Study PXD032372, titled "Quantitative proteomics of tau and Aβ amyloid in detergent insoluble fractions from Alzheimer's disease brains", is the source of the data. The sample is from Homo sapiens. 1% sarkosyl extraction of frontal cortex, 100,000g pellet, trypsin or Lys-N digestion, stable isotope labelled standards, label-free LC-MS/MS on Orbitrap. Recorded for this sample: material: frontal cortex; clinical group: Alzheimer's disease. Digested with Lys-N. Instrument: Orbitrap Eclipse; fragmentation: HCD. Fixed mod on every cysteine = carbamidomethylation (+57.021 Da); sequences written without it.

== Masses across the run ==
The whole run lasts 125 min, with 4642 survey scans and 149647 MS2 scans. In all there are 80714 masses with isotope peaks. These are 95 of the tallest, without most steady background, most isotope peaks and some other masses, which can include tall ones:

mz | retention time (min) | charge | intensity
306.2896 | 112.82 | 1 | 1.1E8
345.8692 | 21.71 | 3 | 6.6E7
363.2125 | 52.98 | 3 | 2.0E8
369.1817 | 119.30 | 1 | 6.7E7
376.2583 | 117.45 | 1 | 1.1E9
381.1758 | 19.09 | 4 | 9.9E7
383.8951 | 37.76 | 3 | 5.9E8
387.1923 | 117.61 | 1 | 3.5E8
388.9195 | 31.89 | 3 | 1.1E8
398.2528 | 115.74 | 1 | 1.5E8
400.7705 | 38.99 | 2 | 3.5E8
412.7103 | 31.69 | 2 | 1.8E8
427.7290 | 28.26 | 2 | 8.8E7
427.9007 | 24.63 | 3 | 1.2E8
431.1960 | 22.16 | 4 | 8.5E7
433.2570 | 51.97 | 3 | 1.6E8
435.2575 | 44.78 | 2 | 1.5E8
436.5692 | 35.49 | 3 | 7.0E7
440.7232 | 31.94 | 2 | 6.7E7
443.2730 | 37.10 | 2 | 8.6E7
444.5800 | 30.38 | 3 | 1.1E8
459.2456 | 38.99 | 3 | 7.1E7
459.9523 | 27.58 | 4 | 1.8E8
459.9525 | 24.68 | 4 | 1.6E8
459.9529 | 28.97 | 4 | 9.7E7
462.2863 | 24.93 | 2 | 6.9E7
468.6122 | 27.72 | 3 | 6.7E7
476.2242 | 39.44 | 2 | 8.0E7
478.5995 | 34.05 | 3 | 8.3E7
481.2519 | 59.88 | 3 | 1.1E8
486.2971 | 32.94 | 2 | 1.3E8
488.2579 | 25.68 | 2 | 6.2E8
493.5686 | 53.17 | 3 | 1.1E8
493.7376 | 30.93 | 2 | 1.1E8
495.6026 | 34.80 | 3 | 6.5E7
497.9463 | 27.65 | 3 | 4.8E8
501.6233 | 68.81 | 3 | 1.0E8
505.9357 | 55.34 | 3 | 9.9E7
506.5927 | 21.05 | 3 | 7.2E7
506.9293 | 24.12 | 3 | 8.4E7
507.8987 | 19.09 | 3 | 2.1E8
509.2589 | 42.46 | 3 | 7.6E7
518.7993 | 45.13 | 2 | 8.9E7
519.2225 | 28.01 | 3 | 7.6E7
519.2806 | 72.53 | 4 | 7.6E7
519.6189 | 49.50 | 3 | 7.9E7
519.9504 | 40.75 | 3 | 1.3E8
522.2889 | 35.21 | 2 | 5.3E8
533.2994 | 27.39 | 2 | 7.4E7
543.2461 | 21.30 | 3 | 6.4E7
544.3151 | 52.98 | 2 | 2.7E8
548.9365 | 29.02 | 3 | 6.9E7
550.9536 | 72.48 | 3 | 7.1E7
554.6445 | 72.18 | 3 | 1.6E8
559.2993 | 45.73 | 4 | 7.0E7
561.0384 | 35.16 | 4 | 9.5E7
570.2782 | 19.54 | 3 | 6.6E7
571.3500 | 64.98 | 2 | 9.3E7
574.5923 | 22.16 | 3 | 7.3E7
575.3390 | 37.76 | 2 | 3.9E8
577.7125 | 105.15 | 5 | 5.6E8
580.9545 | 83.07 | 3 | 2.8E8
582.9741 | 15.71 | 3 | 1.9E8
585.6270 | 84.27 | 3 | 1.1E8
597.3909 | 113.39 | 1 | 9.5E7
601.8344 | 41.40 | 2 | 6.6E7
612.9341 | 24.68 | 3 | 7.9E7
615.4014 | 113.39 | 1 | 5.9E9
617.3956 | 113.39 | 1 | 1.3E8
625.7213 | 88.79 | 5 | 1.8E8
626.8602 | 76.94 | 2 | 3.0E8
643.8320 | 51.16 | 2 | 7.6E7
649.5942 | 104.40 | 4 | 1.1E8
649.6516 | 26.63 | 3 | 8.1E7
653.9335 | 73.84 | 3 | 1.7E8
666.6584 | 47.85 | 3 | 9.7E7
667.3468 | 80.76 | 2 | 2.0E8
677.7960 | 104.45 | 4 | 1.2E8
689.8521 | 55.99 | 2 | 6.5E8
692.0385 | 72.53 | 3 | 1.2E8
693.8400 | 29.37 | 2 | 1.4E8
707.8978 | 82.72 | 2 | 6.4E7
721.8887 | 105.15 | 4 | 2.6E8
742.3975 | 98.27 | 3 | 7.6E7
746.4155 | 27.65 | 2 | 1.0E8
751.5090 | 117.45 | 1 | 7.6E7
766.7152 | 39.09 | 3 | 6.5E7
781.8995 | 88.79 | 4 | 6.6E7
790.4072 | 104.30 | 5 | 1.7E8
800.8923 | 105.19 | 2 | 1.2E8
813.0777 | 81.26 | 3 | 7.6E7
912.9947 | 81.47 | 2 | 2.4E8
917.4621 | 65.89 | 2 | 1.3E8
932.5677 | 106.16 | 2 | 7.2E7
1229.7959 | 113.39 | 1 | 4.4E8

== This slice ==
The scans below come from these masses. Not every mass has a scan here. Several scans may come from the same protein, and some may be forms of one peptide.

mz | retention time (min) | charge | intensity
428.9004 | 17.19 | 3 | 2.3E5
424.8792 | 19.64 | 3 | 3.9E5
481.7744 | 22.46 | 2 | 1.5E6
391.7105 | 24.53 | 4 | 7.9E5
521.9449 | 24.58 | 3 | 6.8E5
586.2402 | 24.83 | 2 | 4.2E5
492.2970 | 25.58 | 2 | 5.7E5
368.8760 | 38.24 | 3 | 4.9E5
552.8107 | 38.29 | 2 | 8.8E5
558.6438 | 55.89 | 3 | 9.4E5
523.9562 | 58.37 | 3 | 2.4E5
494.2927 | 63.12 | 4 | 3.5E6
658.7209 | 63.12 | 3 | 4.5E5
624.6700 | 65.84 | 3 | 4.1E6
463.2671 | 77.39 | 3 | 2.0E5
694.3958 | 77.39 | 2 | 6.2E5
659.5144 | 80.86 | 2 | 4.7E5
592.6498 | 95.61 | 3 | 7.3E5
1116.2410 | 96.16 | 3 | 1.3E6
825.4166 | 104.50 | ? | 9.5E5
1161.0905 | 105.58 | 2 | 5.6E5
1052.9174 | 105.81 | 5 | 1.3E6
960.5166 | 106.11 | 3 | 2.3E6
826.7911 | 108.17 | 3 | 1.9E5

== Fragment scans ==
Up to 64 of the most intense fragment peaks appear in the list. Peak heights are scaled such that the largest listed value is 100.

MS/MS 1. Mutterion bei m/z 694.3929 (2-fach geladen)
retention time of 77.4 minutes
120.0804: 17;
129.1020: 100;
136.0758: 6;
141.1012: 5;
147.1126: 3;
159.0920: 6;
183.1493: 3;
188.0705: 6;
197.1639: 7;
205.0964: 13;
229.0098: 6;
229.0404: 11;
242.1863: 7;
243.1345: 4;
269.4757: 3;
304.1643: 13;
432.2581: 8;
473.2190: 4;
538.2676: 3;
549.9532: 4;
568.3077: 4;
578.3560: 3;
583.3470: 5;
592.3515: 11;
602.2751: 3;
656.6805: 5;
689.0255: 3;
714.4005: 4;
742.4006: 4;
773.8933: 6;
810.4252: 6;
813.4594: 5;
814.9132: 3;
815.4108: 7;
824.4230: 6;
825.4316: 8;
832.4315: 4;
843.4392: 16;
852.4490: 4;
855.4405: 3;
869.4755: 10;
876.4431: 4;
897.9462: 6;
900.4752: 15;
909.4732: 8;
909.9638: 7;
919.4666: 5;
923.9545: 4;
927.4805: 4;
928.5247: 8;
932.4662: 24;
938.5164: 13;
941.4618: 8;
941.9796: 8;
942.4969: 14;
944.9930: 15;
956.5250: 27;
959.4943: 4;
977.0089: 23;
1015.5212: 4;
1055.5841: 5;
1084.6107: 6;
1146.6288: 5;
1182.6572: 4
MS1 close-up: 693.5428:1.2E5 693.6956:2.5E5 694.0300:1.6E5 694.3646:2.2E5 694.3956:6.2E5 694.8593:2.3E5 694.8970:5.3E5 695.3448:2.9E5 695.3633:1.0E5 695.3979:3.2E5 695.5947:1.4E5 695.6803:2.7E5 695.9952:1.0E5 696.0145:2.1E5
First choice: KIELEETIKVW (prob. 0.99)
Peak assignments: 159.0920 (immonium W); 205.0964 (y1); 242.1863 (b2); 304.1643 (y2); 432.2581 (y3); 473.2190 (internal-LEET); 583.3470 (b10-H2O++); 592.3515 (b10++); 714.4005 (a6); 742.4006 (b6); 825.4316 (b7-H2O); 843.4392 (b7); 928.5247 (a8); 938.5164 (b8-H2O); 956.5250 (b8); 1084.6107 (b9)

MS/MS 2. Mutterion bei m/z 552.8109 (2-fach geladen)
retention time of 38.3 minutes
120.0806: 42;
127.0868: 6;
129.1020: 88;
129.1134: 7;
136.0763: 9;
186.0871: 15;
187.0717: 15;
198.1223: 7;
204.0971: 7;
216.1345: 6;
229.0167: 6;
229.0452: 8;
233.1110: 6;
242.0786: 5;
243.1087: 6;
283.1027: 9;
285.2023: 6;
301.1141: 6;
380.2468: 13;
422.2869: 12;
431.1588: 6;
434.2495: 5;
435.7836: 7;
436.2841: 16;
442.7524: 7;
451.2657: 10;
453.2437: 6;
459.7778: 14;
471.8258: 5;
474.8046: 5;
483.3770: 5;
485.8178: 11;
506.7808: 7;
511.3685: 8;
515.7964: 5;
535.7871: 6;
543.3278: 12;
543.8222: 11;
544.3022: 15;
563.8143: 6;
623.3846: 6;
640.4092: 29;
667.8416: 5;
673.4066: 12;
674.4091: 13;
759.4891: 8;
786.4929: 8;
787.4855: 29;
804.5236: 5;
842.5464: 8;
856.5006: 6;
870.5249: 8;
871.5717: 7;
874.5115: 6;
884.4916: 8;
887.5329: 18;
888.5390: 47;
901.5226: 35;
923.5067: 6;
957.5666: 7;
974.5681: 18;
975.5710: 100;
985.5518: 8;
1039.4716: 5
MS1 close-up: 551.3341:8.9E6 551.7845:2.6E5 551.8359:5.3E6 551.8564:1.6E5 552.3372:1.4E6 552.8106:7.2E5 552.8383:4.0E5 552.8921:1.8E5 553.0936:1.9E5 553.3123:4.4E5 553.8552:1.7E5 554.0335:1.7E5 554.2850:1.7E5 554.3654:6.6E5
First choice: KRLLEFNQG (prob. 0.95)
Peak assignments: 120.0806 (immonium F); 129.1134 (immonium R); 186.0871 (y2-H2O); 187.0717 (y2-NH3); 204.0971 (y2); 285.2023 (b2); 301.1141 (y3-NH3); 442.7524 (b7-NH3++); 451.2657 (b7++); 483.3770 (a4); 506.7808 (b8-NH3++); 511.3685 (b4); 544.3022 (parent-NH3++); 623.3846 (b5-NH3); 640.4092 (b5); 759.4891 (a6); 787.4855 (b6); 884.4916 (b7-NH3); 901.5226 (b7)

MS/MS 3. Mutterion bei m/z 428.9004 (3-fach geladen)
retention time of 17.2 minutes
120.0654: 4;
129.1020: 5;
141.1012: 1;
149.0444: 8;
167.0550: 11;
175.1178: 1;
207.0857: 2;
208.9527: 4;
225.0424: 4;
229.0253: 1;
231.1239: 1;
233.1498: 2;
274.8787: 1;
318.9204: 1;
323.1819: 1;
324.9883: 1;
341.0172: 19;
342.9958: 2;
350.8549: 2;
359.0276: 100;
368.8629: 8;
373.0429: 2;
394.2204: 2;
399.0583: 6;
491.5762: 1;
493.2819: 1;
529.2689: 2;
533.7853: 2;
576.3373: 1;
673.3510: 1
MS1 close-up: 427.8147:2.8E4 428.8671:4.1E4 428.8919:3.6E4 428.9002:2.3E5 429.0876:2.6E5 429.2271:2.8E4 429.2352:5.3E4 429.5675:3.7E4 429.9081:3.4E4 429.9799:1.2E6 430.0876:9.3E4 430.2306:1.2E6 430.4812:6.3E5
First choice: KTGKSGIGHEASL (prob. 0.55); or KKMSSELFTLT (prob. 0.15); or anything else (prob. 0.30)
More than one peptide fits the precursor and some of the fragments.
Peak assignments for the first candidate: 533.7853 (b11++)

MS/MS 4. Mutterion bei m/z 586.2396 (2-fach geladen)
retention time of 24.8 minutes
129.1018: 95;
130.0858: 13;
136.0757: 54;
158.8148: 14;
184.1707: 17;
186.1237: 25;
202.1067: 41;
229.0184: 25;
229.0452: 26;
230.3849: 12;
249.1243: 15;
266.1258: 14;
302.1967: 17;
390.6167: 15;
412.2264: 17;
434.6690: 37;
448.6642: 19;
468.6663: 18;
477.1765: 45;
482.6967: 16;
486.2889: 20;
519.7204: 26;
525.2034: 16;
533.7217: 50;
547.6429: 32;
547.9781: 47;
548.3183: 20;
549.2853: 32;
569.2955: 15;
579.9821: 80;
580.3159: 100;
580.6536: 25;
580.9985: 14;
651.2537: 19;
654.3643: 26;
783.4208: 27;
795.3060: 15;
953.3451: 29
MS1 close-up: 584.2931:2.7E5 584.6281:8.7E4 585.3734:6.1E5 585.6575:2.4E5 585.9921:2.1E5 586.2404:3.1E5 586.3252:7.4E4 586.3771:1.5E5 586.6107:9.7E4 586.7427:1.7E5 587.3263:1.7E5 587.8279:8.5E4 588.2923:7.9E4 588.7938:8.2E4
First choice: no peptide assigned

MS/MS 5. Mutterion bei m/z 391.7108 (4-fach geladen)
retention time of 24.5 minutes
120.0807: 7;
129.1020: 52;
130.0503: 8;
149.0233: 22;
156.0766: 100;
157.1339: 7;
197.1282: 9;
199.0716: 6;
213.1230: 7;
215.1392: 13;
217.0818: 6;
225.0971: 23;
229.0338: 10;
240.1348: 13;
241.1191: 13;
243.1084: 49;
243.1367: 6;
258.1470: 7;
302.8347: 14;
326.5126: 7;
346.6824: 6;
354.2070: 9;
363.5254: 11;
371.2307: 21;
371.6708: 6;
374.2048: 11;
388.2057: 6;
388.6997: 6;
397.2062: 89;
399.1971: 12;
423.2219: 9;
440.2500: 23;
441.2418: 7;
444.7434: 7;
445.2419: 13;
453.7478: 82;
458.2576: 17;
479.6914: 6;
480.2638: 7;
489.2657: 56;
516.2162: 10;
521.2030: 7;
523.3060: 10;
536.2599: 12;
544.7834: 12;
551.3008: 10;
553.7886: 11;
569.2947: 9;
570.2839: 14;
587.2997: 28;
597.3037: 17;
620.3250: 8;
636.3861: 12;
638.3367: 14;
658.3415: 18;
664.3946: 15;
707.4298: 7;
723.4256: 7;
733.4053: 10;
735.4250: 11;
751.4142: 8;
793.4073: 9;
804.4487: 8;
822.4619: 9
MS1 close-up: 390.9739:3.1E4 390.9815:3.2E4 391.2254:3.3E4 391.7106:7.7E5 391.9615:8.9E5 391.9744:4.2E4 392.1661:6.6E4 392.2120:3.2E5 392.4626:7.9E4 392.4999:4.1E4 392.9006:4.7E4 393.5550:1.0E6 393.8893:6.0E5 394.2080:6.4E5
First choice: KELSEALTRHGVSH (prob. 0.99)
Peak assignments: 156.0766 (y1); 197.1282 (internal-LT-H2O); 199.0716 (internal-SE-H2O); 215.1392 (internal-LT); 217.0818 (internal-SE); 225.0971 (y2-H2O); 240.1348 (b2-H2O); 241.1191 (b2-NH3); 243.1084 (y2); 258.1470 (b2); 302.8347 (y8+++); 326.5126 (y9+++); 346.6824 (y6++); 354.2070 (b3-NH3); 371.2307 (b3); 388.2057 (y7-H2O++); 388.6997 (y7-NH3++); 397.2062 (y7++); 399.1971 (y4); 440.2500 (b4-H2O); 441.2418 (b12+++); 444.7434 (y8-H2O++); 445.2419 (y8-NH3++); 453.7478 (y8++); 458.2576 (b4); 480.2638 (y9-H2O++); 489.2657 (y9++); 536.2599 (y5); 544.7834 (y10-H2O++); 553.7886 (y10++); 569.2947 (b5-H2O); 570.2839 (b5-NH3); 587.2997 (b5); 597.3037 (y11++); 658.3415 (b6); 793.4073 (y7)

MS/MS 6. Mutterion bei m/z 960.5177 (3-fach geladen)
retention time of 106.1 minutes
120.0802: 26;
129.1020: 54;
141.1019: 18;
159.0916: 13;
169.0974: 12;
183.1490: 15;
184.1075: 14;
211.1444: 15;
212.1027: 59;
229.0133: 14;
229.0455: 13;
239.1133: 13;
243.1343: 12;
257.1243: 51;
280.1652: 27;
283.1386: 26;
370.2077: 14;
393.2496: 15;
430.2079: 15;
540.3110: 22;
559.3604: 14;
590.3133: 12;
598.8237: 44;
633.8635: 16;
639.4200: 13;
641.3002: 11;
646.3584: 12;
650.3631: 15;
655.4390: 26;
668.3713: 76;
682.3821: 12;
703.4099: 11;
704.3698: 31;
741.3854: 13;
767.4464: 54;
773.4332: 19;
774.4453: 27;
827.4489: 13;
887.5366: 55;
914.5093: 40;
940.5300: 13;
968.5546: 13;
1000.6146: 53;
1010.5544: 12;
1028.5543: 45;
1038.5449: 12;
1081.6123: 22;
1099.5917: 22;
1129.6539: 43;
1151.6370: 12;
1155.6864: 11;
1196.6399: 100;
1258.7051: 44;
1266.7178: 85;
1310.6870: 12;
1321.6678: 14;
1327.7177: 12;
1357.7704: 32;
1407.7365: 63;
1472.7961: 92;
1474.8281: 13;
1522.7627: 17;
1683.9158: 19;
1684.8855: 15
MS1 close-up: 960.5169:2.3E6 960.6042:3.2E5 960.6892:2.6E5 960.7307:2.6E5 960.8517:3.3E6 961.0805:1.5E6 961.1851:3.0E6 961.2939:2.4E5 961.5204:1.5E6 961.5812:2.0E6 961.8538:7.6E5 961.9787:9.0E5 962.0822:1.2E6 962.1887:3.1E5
First choice: KIIGFGSALLEEVDPNPANFVGAGIIHT (prob. 0.99)
Peak assignments: 120.0802 (immonium F); 141.1019 (internal-PA-CO); 169.0974 (internal-PA); 184.1075 (internal-PN-CO); 212.1027 (internal-PN); 239.1133 (y2-H2O); 243.1343 (internal-LE); 257.1243 (y2); 283.1386 (internal-NPA); 370.2077 (y3); 430.2079 (internal-PANF); 540.3110 (y5); 559.3604 (b5); 590.3133 (y12-NH3++); 598.8237 (y12++); 641.3002 (internal-PNPANF); 650.3631 (y7-H2O); 668.3713 (y7); 703.4099 (b7); 704.3698 (y14++); 767.4464 (y8); 774.4453 (b8); 887.5366 (b9); 914.5093 (y9); 1000.6146 (b10); 1010.5544 (y10-H2O); 1028.5543 (y10); 1099.5917 (y11); 1129.6539 (b11); 1196.6399 (y12); 1258.7051 (b12); 1310.6870 (y13); 1357.7704 (b13); 1407.7365 (y14); 1472.7961 (b14); 1522.7627 (y15); 1683.9158 (b16)

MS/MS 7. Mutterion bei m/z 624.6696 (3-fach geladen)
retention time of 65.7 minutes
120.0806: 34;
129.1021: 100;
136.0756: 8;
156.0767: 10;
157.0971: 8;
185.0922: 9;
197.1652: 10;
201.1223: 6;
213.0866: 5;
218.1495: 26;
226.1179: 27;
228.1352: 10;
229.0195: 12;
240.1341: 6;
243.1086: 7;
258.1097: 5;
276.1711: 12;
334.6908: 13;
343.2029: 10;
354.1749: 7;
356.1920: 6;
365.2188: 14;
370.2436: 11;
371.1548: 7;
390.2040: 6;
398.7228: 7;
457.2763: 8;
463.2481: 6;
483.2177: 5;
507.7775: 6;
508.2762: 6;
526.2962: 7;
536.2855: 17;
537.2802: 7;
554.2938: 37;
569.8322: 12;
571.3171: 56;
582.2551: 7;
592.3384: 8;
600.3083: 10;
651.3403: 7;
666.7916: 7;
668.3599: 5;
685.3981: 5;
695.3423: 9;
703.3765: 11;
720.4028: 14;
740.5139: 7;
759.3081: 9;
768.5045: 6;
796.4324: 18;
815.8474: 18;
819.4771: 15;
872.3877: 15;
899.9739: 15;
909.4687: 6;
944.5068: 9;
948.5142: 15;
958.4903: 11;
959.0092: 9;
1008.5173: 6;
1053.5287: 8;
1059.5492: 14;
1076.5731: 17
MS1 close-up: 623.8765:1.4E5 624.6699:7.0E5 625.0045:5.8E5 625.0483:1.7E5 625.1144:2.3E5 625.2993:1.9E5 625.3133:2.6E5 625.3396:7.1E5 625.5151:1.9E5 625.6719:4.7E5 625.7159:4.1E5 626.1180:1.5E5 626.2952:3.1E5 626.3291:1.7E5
First choice: KQLSNPQQEVQNIFKA (prob. 0.99)
Peak assignments: 120.0806 (b2-H2O++); 201.1223 (y2-NH3); 218.1495 (y2); 226.1179 (internal-PQ); 228.1352 (internal-VQ); 240.1341 (b2-NH3); 243.1086 (internal-QN); 258.1097 (internal-QE); 276.1711 (internal-FK); 334.6908 (b6++); 354.1749 (internal-PQQ); 356.1920 (internal-QNI); 365.2188 (y3); 370.2436 (b3); 390.2040 (b7-NH3++); 398.7228 (b7++); 457.2763 (b4); 483.2177 (internal-PQQE); 554.2938 (b5-NH3); 571.3171 (b5); 592.3384 (y5); 651.3403 (y11++); 668.3599 (b6); 703.3765 (y6-NH3); 720.4028 (y6); 796.4324 (b7); 819.4771 (y7); 948.5142 (y8); 1053.5287 (b9); 1059.5492 (y9-NH3); 1076.5731 (y9)

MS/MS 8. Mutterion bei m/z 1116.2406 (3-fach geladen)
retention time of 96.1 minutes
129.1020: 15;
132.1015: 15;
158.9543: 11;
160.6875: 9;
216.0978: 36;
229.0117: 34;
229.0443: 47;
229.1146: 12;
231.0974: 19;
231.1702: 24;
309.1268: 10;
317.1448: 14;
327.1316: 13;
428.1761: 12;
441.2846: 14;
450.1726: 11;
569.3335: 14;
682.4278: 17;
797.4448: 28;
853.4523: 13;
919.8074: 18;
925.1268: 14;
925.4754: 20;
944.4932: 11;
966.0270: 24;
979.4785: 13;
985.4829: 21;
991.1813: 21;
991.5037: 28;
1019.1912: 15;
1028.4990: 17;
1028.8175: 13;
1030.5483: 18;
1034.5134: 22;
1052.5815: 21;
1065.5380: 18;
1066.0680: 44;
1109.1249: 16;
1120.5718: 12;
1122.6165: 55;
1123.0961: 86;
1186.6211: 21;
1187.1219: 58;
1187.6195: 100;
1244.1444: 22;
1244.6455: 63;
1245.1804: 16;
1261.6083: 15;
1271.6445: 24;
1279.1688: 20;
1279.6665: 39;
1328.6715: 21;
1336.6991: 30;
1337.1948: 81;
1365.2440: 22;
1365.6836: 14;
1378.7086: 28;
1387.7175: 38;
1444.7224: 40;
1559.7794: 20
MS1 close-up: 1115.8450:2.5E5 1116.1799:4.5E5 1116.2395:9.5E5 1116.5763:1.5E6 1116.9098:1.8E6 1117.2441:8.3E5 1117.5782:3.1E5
First choice: KQLAQIDGTLSTIEFQREALENANTNTEVL (prob. 0.90)
Peak assignments: 132.1015 (y1); 231.1702 (y2); 441.2846 (b4); 569.3335 (b5); 682.4278 (b6); 797.4448 (b7); 1186.6211 (b21++); 1187.6195 (y21-H2O++); 1279.1688 (b23++); 1279.6665 (b23++ 13C); 1444.7224 (y26-H2O++)

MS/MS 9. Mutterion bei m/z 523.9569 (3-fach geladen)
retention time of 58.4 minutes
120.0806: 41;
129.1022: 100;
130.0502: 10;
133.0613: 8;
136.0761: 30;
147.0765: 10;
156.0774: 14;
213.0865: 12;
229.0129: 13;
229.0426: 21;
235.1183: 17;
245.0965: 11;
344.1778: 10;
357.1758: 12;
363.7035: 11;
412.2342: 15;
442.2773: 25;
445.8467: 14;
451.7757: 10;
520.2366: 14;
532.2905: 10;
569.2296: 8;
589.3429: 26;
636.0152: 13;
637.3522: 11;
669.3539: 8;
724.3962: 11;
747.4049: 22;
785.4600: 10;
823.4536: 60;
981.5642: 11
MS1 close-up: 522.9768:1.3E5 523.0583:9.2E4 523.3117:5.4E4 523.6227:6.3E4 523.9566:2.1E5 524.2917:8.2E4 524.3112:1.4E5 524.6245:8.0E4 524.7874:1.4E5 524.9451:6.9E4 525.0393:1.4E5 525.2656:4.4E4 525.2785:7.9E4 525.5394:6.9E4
First choice: KYGGELVPHFPARV (prob. 0.90)
Peak assignments: 120.0806 (immonium F); 136.0761 (immonium Y); 357.1758 (internal-GGEL); 363.7035 (y6++); 412.2342 (y7++); 442.2773 (y4); 589.3429 (y5); 747.4049 (b7); 823.4536 (y7)

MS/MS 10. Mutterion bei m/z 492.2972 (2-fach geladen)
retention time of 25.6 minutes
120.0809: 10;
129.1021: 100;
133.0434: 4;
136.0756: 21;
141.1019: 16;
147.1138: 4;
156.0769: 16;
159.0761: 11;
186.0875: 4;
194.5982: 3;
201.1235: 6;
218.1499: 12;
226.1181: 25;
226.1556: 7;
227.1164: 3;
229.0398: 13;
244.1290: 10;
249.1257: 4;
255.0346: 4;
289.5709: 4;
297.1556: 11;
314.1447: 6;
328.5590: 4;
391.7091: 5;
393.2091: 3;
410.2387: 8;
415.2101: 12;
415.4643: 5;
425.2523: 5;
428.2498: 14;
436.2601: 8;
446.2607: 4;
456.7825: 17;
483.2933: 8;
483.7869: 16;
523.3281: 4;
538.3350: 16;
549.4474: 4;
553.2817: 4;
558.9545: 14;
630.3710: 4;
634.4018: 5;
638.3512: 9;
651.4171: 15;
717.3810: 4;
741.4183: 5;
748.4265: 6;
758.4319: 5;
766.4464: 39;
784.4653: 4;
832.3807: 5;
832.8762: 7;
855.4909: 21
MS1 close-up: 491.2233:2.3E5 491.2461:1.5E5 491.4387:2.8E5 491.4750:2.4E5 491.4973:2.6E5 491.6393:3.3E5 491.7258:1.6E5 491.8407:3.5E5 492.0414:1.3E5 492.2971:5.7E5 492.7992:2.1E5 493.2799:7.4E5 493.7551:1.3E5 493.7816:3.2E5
First choice: KPQALLDKA (prob. 0.99)
Peak assignments: 201.1235 (y2-NH3); 218.1499 (y2); 226.1556 (b2); 297.1556 (internal-PQA); 410.2387 (internal-PQAL); 425.2523 (b4); 428.2498 (y8++); 446.2607 (y4); 483.2933 (parent-H2O++); 483.7869 (parent-NH3++); 538.3350 (b5); 634.4018 (b6-NH3); 638.3512 (internal-PQALLD); 651.4171 (b6); 741.4183 (y7-NH3); 748.4265 (b7-H2O); 758.4319 (y7); 766.4464 (b7); 855.4909 (y8)

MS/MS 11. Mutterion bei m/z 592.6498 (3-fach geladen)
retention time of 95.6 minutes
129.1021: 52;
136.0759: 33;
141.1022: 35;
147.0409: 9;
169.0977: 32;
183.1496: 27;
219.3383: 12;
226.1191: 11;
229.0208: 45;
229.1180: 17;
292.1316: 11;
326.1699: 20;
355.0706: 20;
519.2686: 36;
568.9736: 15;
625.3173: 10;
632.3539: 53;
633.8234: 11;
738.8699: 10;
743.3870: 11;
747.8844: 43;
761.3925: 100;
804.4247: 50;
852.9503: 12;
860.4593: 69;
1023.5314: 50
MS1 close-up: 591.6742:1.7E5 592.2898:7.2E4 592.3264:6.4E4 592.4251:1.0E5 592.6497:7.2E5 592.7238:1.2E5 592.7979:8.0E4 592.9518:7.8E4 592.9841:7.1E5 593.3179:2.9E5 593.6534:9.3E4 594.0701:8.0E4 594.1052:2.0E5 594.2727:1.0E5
First choice: APLDLDKYVEIARLC (prob. 0.99)
Peak assignments: 136.0759 (immonium Y); 141.1022 (a2); 169.0977 (b2); 229.1180 (internal-LD); 292.1316 (y2); 326.1699 (internal-PLD); 519.2686 (y4); 568.9736 (y14+++); 625.3173 (b6); 632.3539 (y5); 633.8234 (y10++); 738.8699 (y12-H2O++); 743.3870 (y6-H2O); 747.8844 (y12++); 761.3925 (y6); 804.4247 (y13++); 852.9503 (y14++); 860.4593 (y7); 1023.5314 (y8)

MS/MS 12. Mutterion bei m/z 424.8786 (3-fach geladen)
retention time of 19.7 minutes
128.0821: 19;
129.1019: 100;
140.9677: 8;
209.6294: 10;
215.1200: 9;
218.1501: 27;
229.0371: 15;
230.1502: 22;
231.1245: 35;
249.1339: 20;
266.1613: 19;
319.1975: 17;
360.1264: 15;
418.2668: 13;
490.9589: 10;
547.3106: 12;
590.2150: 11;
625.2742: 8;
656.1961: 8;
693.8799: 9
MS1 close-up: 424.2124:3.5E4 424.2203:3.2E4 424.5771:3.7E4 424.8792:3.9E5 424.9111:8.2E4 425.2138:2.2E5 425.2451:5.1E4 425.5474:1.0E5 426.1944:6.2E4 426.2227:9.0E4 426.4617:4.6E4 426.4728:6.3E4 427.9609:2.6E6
First choice: KHPM[+15.9949]DTEVTKA (prob. 0.99)
Peak assignments: 218.1501 (y2); 249.1339 (b2-NH3); 266.1613 (b2); 319.1975 (y3); 418.2668 (y4); 547.3106 (y5); 590.2150 (internal-PM[+15.9949]DTE); 625.2742 (b5)

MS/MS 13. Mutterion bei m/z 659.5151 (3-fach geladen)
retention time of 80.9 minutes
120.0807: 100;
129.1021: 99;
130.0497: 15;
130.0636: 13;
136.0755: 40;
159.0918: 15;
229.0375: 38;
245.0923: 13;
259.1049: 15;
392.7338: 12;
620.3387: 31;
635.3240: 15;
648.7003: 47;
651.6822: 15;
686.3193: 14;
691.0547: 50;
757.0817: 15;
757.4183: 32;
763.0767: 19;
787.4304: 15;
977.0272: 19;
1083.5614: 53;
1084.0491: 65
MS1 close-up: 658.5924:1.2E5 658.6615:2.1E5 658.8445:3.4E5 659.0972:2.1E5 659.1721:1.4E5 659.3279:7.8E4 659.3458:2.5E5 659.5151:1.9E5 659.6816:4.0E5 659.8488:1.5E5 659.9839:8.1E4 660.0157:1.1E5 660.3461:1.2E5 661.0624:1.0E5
First choice: no reliable match

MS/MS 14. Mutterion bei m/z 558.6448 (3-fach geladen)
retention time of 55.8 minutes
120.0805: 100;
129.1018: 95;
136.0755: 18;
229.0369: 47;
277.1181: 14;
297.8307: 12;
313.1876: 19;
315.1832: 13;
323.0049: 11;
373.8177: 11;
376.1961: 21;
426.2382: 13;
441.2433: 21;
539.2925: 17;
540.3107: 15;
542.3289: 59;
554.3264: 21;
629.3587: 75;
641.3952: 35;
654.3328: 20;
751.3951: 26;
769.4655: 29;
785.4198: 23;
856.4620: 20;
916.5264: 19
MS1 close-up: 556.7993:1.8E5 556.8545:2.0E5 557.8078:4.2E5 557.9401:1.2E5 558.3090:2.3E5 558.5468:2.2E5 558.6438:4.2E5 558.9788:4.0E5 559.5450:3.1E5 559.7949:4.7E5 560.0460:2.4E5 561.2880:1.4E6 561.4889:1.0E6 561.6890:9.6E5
First choice: KTVNVVQFEPSKGAIG (prob. 0.90)
Peak assignments: 120.0805 (immonium F); 277.1181 (internal-FE); 313.1876 (internal-VNV); 315.1832 (y7++); 426.2382 (b4-NH3); 441.2433 (internal-NVVQ); 542.3289 (b5); 554.3264 (internal-PSKGAI); 629.3587 (y7); 641.3952 (b6); 916.5264 (b8)

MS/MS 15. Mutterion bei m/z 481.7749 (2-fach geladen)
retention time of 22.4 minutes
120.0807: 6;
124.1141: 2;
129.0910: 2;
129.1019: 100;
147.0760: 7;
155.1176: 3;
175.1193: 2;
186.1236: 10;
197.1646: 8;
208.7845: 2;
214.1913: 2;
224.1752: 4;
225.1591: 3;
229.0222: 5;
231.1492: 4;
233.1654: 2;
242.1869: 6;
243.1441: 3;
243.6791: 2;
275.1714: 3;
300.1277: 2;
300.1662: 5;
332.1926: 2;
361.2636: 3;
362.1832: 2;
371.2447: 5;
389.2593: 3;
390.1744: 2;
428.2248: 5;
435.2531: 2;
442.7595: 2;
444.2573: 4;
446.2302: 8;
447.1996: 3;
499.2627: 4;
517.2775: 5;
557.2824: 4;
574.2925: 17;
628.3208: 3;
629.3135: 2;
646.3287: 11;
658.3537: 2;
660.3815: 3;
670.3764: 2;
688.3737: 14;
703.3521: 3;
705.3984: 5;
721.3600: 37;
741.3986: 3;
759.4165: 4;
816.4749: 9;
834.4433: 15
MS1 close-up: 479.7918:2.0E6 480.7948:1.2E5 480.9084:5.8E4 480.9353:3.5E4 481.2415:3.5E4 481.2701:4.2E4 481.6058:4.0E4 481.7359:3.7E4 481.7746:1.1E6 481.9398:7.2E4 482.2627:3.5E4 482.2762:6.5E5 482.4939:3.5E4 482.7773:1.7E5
First choice: KLFGAGGGKAG (prob. 0.99)
Peak assignments: 120.0807 (immonium F); 147.0760 (y2); 186.1236 (internal-GK); 214.1913 (a2); 224.1752 (b2-H2O); 225.1591 (b2-NH3); 242.1869 (b2); 243.1441 (internal-GGK); 275.1714 (y3); 300.1662 (internal-GGGK); 332.1926 (y4); 361.2636 (a3); 371.2447 (b3-H2O); 389.2593 (b3); 435.2531 (b10-H2O++); 444.2573 (b10++); 446.2302 (y6); 517.2775 (y7); 574.2925 (y8); 660.3815 (a8); 670.3764 (b8-H2O); 688.3737 (b8); 721.3600 (y9); 816.4749 (b9); 834.4433 (y10)

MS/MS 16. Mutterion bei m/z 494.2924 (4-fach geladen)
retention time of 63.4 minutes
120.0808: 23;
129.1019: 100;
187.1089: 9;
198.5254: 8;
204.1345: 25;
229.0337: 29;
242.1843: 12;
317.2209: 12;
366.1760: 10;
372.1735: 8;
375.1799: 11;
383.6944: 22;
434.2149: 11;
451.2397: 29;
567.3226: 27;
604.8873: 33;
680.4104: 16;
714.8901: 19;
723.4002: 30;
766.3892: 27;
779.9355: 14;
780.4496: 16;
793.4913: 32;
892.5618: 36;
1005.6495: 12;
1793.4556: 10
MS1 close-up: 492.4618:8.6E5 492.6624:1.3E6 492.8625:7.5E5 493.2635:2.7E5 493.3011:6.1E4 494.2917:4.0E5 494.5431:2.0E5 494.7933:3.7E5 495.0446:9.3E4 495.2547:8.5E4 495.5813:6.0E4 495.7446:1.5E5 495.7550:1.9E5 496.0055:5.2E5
First choice: KNAHVTDPRVVDLLVIKG (prob. 0.90)
Peak assignments: 187.1089 (y2-NH3); 204.1345 (y2); 242.1843 (internal-IK); 317.2209 (y3); 375.1799 (b7-NH3++); 383.6944 (b7++); 434.2149 (b4-NH3); 451.2397 (b4); 567.3226 (internal-PRVVD); 604.8873 (y11++); 680.4104 (internal-PRVVDL); 714.8901 (b13-NH3++); 723.4002 (b13++); 766.3892 (b7); 779.9355 (b14++)

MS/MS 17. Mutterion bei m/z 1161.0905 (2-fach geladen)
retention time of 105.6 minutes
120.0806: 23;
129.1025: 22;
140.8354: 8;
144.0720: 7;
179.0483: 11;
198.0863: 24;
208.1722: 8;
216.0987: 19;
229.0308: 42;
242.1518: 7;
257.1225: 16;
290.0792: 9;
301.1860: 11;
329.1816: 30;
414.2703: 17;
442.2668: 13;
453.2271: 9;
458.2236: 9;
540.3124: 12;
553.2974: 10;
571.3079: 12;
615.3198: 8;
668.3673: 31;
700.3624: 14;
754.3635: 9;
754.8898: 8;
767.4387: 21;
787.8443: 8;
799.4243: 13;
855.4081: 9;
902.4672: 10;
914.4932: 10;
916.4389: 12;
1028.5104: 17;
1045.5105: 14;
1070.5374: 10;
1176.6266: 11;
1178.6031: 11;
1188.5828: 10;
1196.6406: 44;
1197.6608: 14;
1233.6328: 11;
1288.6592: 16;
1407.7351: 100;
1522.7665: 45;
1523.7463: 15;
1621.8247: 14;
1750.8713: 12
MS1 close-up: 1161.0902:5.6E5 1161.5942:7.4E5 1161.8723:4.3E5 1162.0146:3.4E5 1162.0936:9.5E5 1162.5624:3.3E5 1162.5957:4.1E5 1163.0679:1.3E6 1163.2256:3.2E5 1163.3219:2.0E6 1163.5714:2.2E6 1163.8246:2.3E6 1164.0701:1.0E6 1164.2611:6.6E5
Against scan 6, this peptide measures about 558.36 Da lighter. The peaks in common include that scan's y2, y5, y7, y8, y9, y12, y14 and y15. Shifted by that mass: scan 6's b13 to 799.4243 (b8 here).
First choice: GSALLEEVDPNPANFVGAGIIHT (prob. 0.99)
Peak assignments: 120.0806 (immonium F); 198.0863 (b3-H2O); 216.0987 (b3); 242.1518 (internal-AGI); 257.1225 (y2); 301.1860 (a4); 329.1816 (b4); 414.2703 (a5); 442.2668 (b5); 540.3124 (y5); 553.2974 (b6-H2O); 571.3079 (b6); 668.3673 (y7); 700.3624 (b7); 767.4387 (y8); 799.4243 (b8); 914.4932 (y9); 1196.6406 (y12); 1407.7351 (y14); 1522.7665 (y15); 1621.8247 (y16); 1750.8713 (y17)

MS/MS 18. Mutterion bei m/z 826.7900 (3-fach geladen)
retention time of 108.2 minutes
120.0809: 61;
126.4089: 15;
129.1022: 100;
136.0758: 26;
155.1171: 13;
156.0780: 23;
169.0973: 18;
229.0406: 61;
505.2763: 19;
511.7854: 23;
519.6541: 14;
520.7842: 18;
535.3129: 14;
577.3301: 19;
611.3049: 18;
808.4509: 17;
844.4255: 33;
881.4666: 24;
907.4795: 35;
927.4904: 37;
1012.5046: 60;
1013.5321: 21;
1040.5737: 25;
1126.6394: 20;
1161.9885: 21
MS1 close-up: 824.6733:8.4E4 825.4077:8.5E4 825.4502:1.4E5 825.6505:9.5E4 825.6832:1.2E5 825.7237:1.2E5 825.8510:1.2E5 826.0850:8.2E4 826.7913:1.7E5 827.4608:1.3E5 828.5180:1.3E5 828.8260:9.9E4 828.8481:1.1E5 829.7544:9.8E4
First choice: KNAAQELATLLLSLPAPASVQQQS (prob. 0.60); or anything else (prob. 0.40)
Peak assignments: 511.7854 (b10-H2O++); 520.7842 (b10++); 577.3301 (b11++); 844.4255 (y8); 927.4904 (b9); 1012.5046 (y10); 1040.5737 (b10)

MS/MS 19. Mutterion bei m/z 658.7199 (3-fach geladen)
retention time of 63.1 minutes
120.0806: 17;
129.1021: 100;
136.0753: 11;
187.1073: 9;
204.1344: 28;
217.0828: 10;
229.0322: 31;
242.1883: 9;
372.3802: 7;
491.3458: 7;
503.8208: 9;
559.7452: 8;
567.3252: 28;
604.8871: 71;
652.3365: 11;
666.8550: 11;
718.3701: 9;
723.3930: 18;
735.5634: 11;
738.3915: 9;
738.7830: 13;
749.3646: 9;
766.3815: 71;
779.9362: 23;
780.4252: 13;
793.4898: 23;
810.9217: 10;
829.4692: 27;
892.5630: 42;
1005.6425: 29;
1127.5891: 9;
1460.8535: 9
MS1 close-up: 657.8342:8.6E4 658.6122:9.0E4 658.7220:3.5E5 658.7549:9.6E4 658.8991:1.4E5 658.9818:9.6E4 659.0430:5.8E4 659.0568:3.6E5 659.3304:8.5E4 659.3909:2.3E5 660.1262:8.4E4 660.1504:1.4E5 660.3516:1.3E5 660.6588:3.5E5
The same neutral mass as scan 16, in a different charge state and at about the same time. The peaks in common include that scan's b7, b13++, b14++, y2 and y11++.
First choice: KNAHVTDPRVVDLLVIKG (prob. 0.90)
Peak assignments: 187.1073 (y2-NH3); 204.1344 (y2); 567.3252 (internal-PRVVD); 604.8871 (y11++); 666.8550 (b12++); 723.3930 (b13++); 738.3915 (a7); 766.3815 (b7); 779.9362 (b14++); 829.4692 (b15++)

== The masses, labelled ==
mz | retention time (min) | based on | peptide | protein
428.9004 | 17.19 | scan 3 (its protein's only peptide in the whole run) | KTGKSGIGHEASL (uncertain) | GPATCH11, if the peptide is right (rests on one peptide)
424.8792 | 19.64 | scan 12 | KHPM[+15.9949]DTEVTKA | AP2A2
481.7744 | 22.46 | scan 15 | KLFGAGGGKAG | CHMP4B
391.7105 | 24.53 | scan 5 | KELSEALTRHGVSH | GARS1
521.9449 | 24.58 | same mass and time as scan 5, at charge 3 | KELSEALTRHGVSH | GARS1
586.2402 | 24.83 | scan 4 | no label | -
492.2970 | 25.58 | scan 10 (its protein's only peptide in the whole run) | KPQALLDKA | FERMT2 (rests on one peptide)
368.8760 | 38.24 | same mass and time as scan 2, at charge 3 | KRLLEFNQG | GARS1
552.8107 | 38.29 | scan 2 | KRLLEFNQG | GARS1
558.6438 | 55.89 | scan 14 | KTVNVVQFEPSKGAIG | GARS1
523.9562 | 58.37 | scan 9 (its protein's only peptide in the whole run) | KYGGELVPHFPARV | FLNB (rests on one peptide)
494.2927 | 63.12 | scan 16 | KNAHVTDPRVVDLLVIKG | NDUFA6
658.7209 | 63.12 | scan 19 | KNAHVTDPRVVDLLVIKG | NDUFA6
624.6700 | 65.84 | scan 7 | KQLSNPQQEVQNIFKA | AP2A2
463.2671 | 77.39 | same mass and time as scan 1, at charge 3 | KIELEETIKVW | NDUFA6
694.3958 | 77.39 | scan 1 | KIELEETIKVW | NDUFA6
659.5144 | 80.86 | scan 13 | no label | -
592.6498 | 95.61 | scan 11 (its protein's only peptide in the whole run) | APLDLDKYVEIARLC | PPP6C (rests on one peptide)
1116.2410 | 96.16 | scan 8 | KQLAQIDGTLSTIEFQREALENANTNTEVL | CHMP4B
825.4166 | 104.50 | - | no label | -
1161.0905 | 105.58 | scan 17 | GSALLEEVDPNPANFVGAGIIHT | AP2A2
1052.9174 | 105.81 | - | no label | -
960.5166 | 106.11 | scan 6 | KIIGFGSALLEEVDPNPANFVGAGIIHT | AP2A2
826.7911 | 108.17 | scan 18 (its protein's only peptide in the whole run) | KNAAQELATLLLSLPAPASVQQQS (uncertain) | UBR4, if the peptide is right (rests on one peptide)

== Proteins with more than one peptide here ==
- Scans 1, 16 and 19: 2 peptides of NADH dehydrogenase [ubiquinone] 1 alpha subcomplex subunit 6 (NDUFA6, P56556). These scans cover residues 69-97 of its 128 residues.
- Scans 2, 5 and 14: 3 peptides of Glycine--tRNA ligase (GARS1, P41250). These scans cover residues 309-317, 490-505 and 632-645 of its 739 residues.
- Scans 6, 7, 12 and 17: 4 peptides of AP-2 complex subunit alpha-2 (AP2A2, O94973). These scans cover residues 842-896 of its 939 residues.
- Scans 8 and 15: 2 peptides of Charged multivesicular body protein 4b (CHMP4B, Q9H444). These scans cover residues 6-16 and 77-106 of its 224 residues.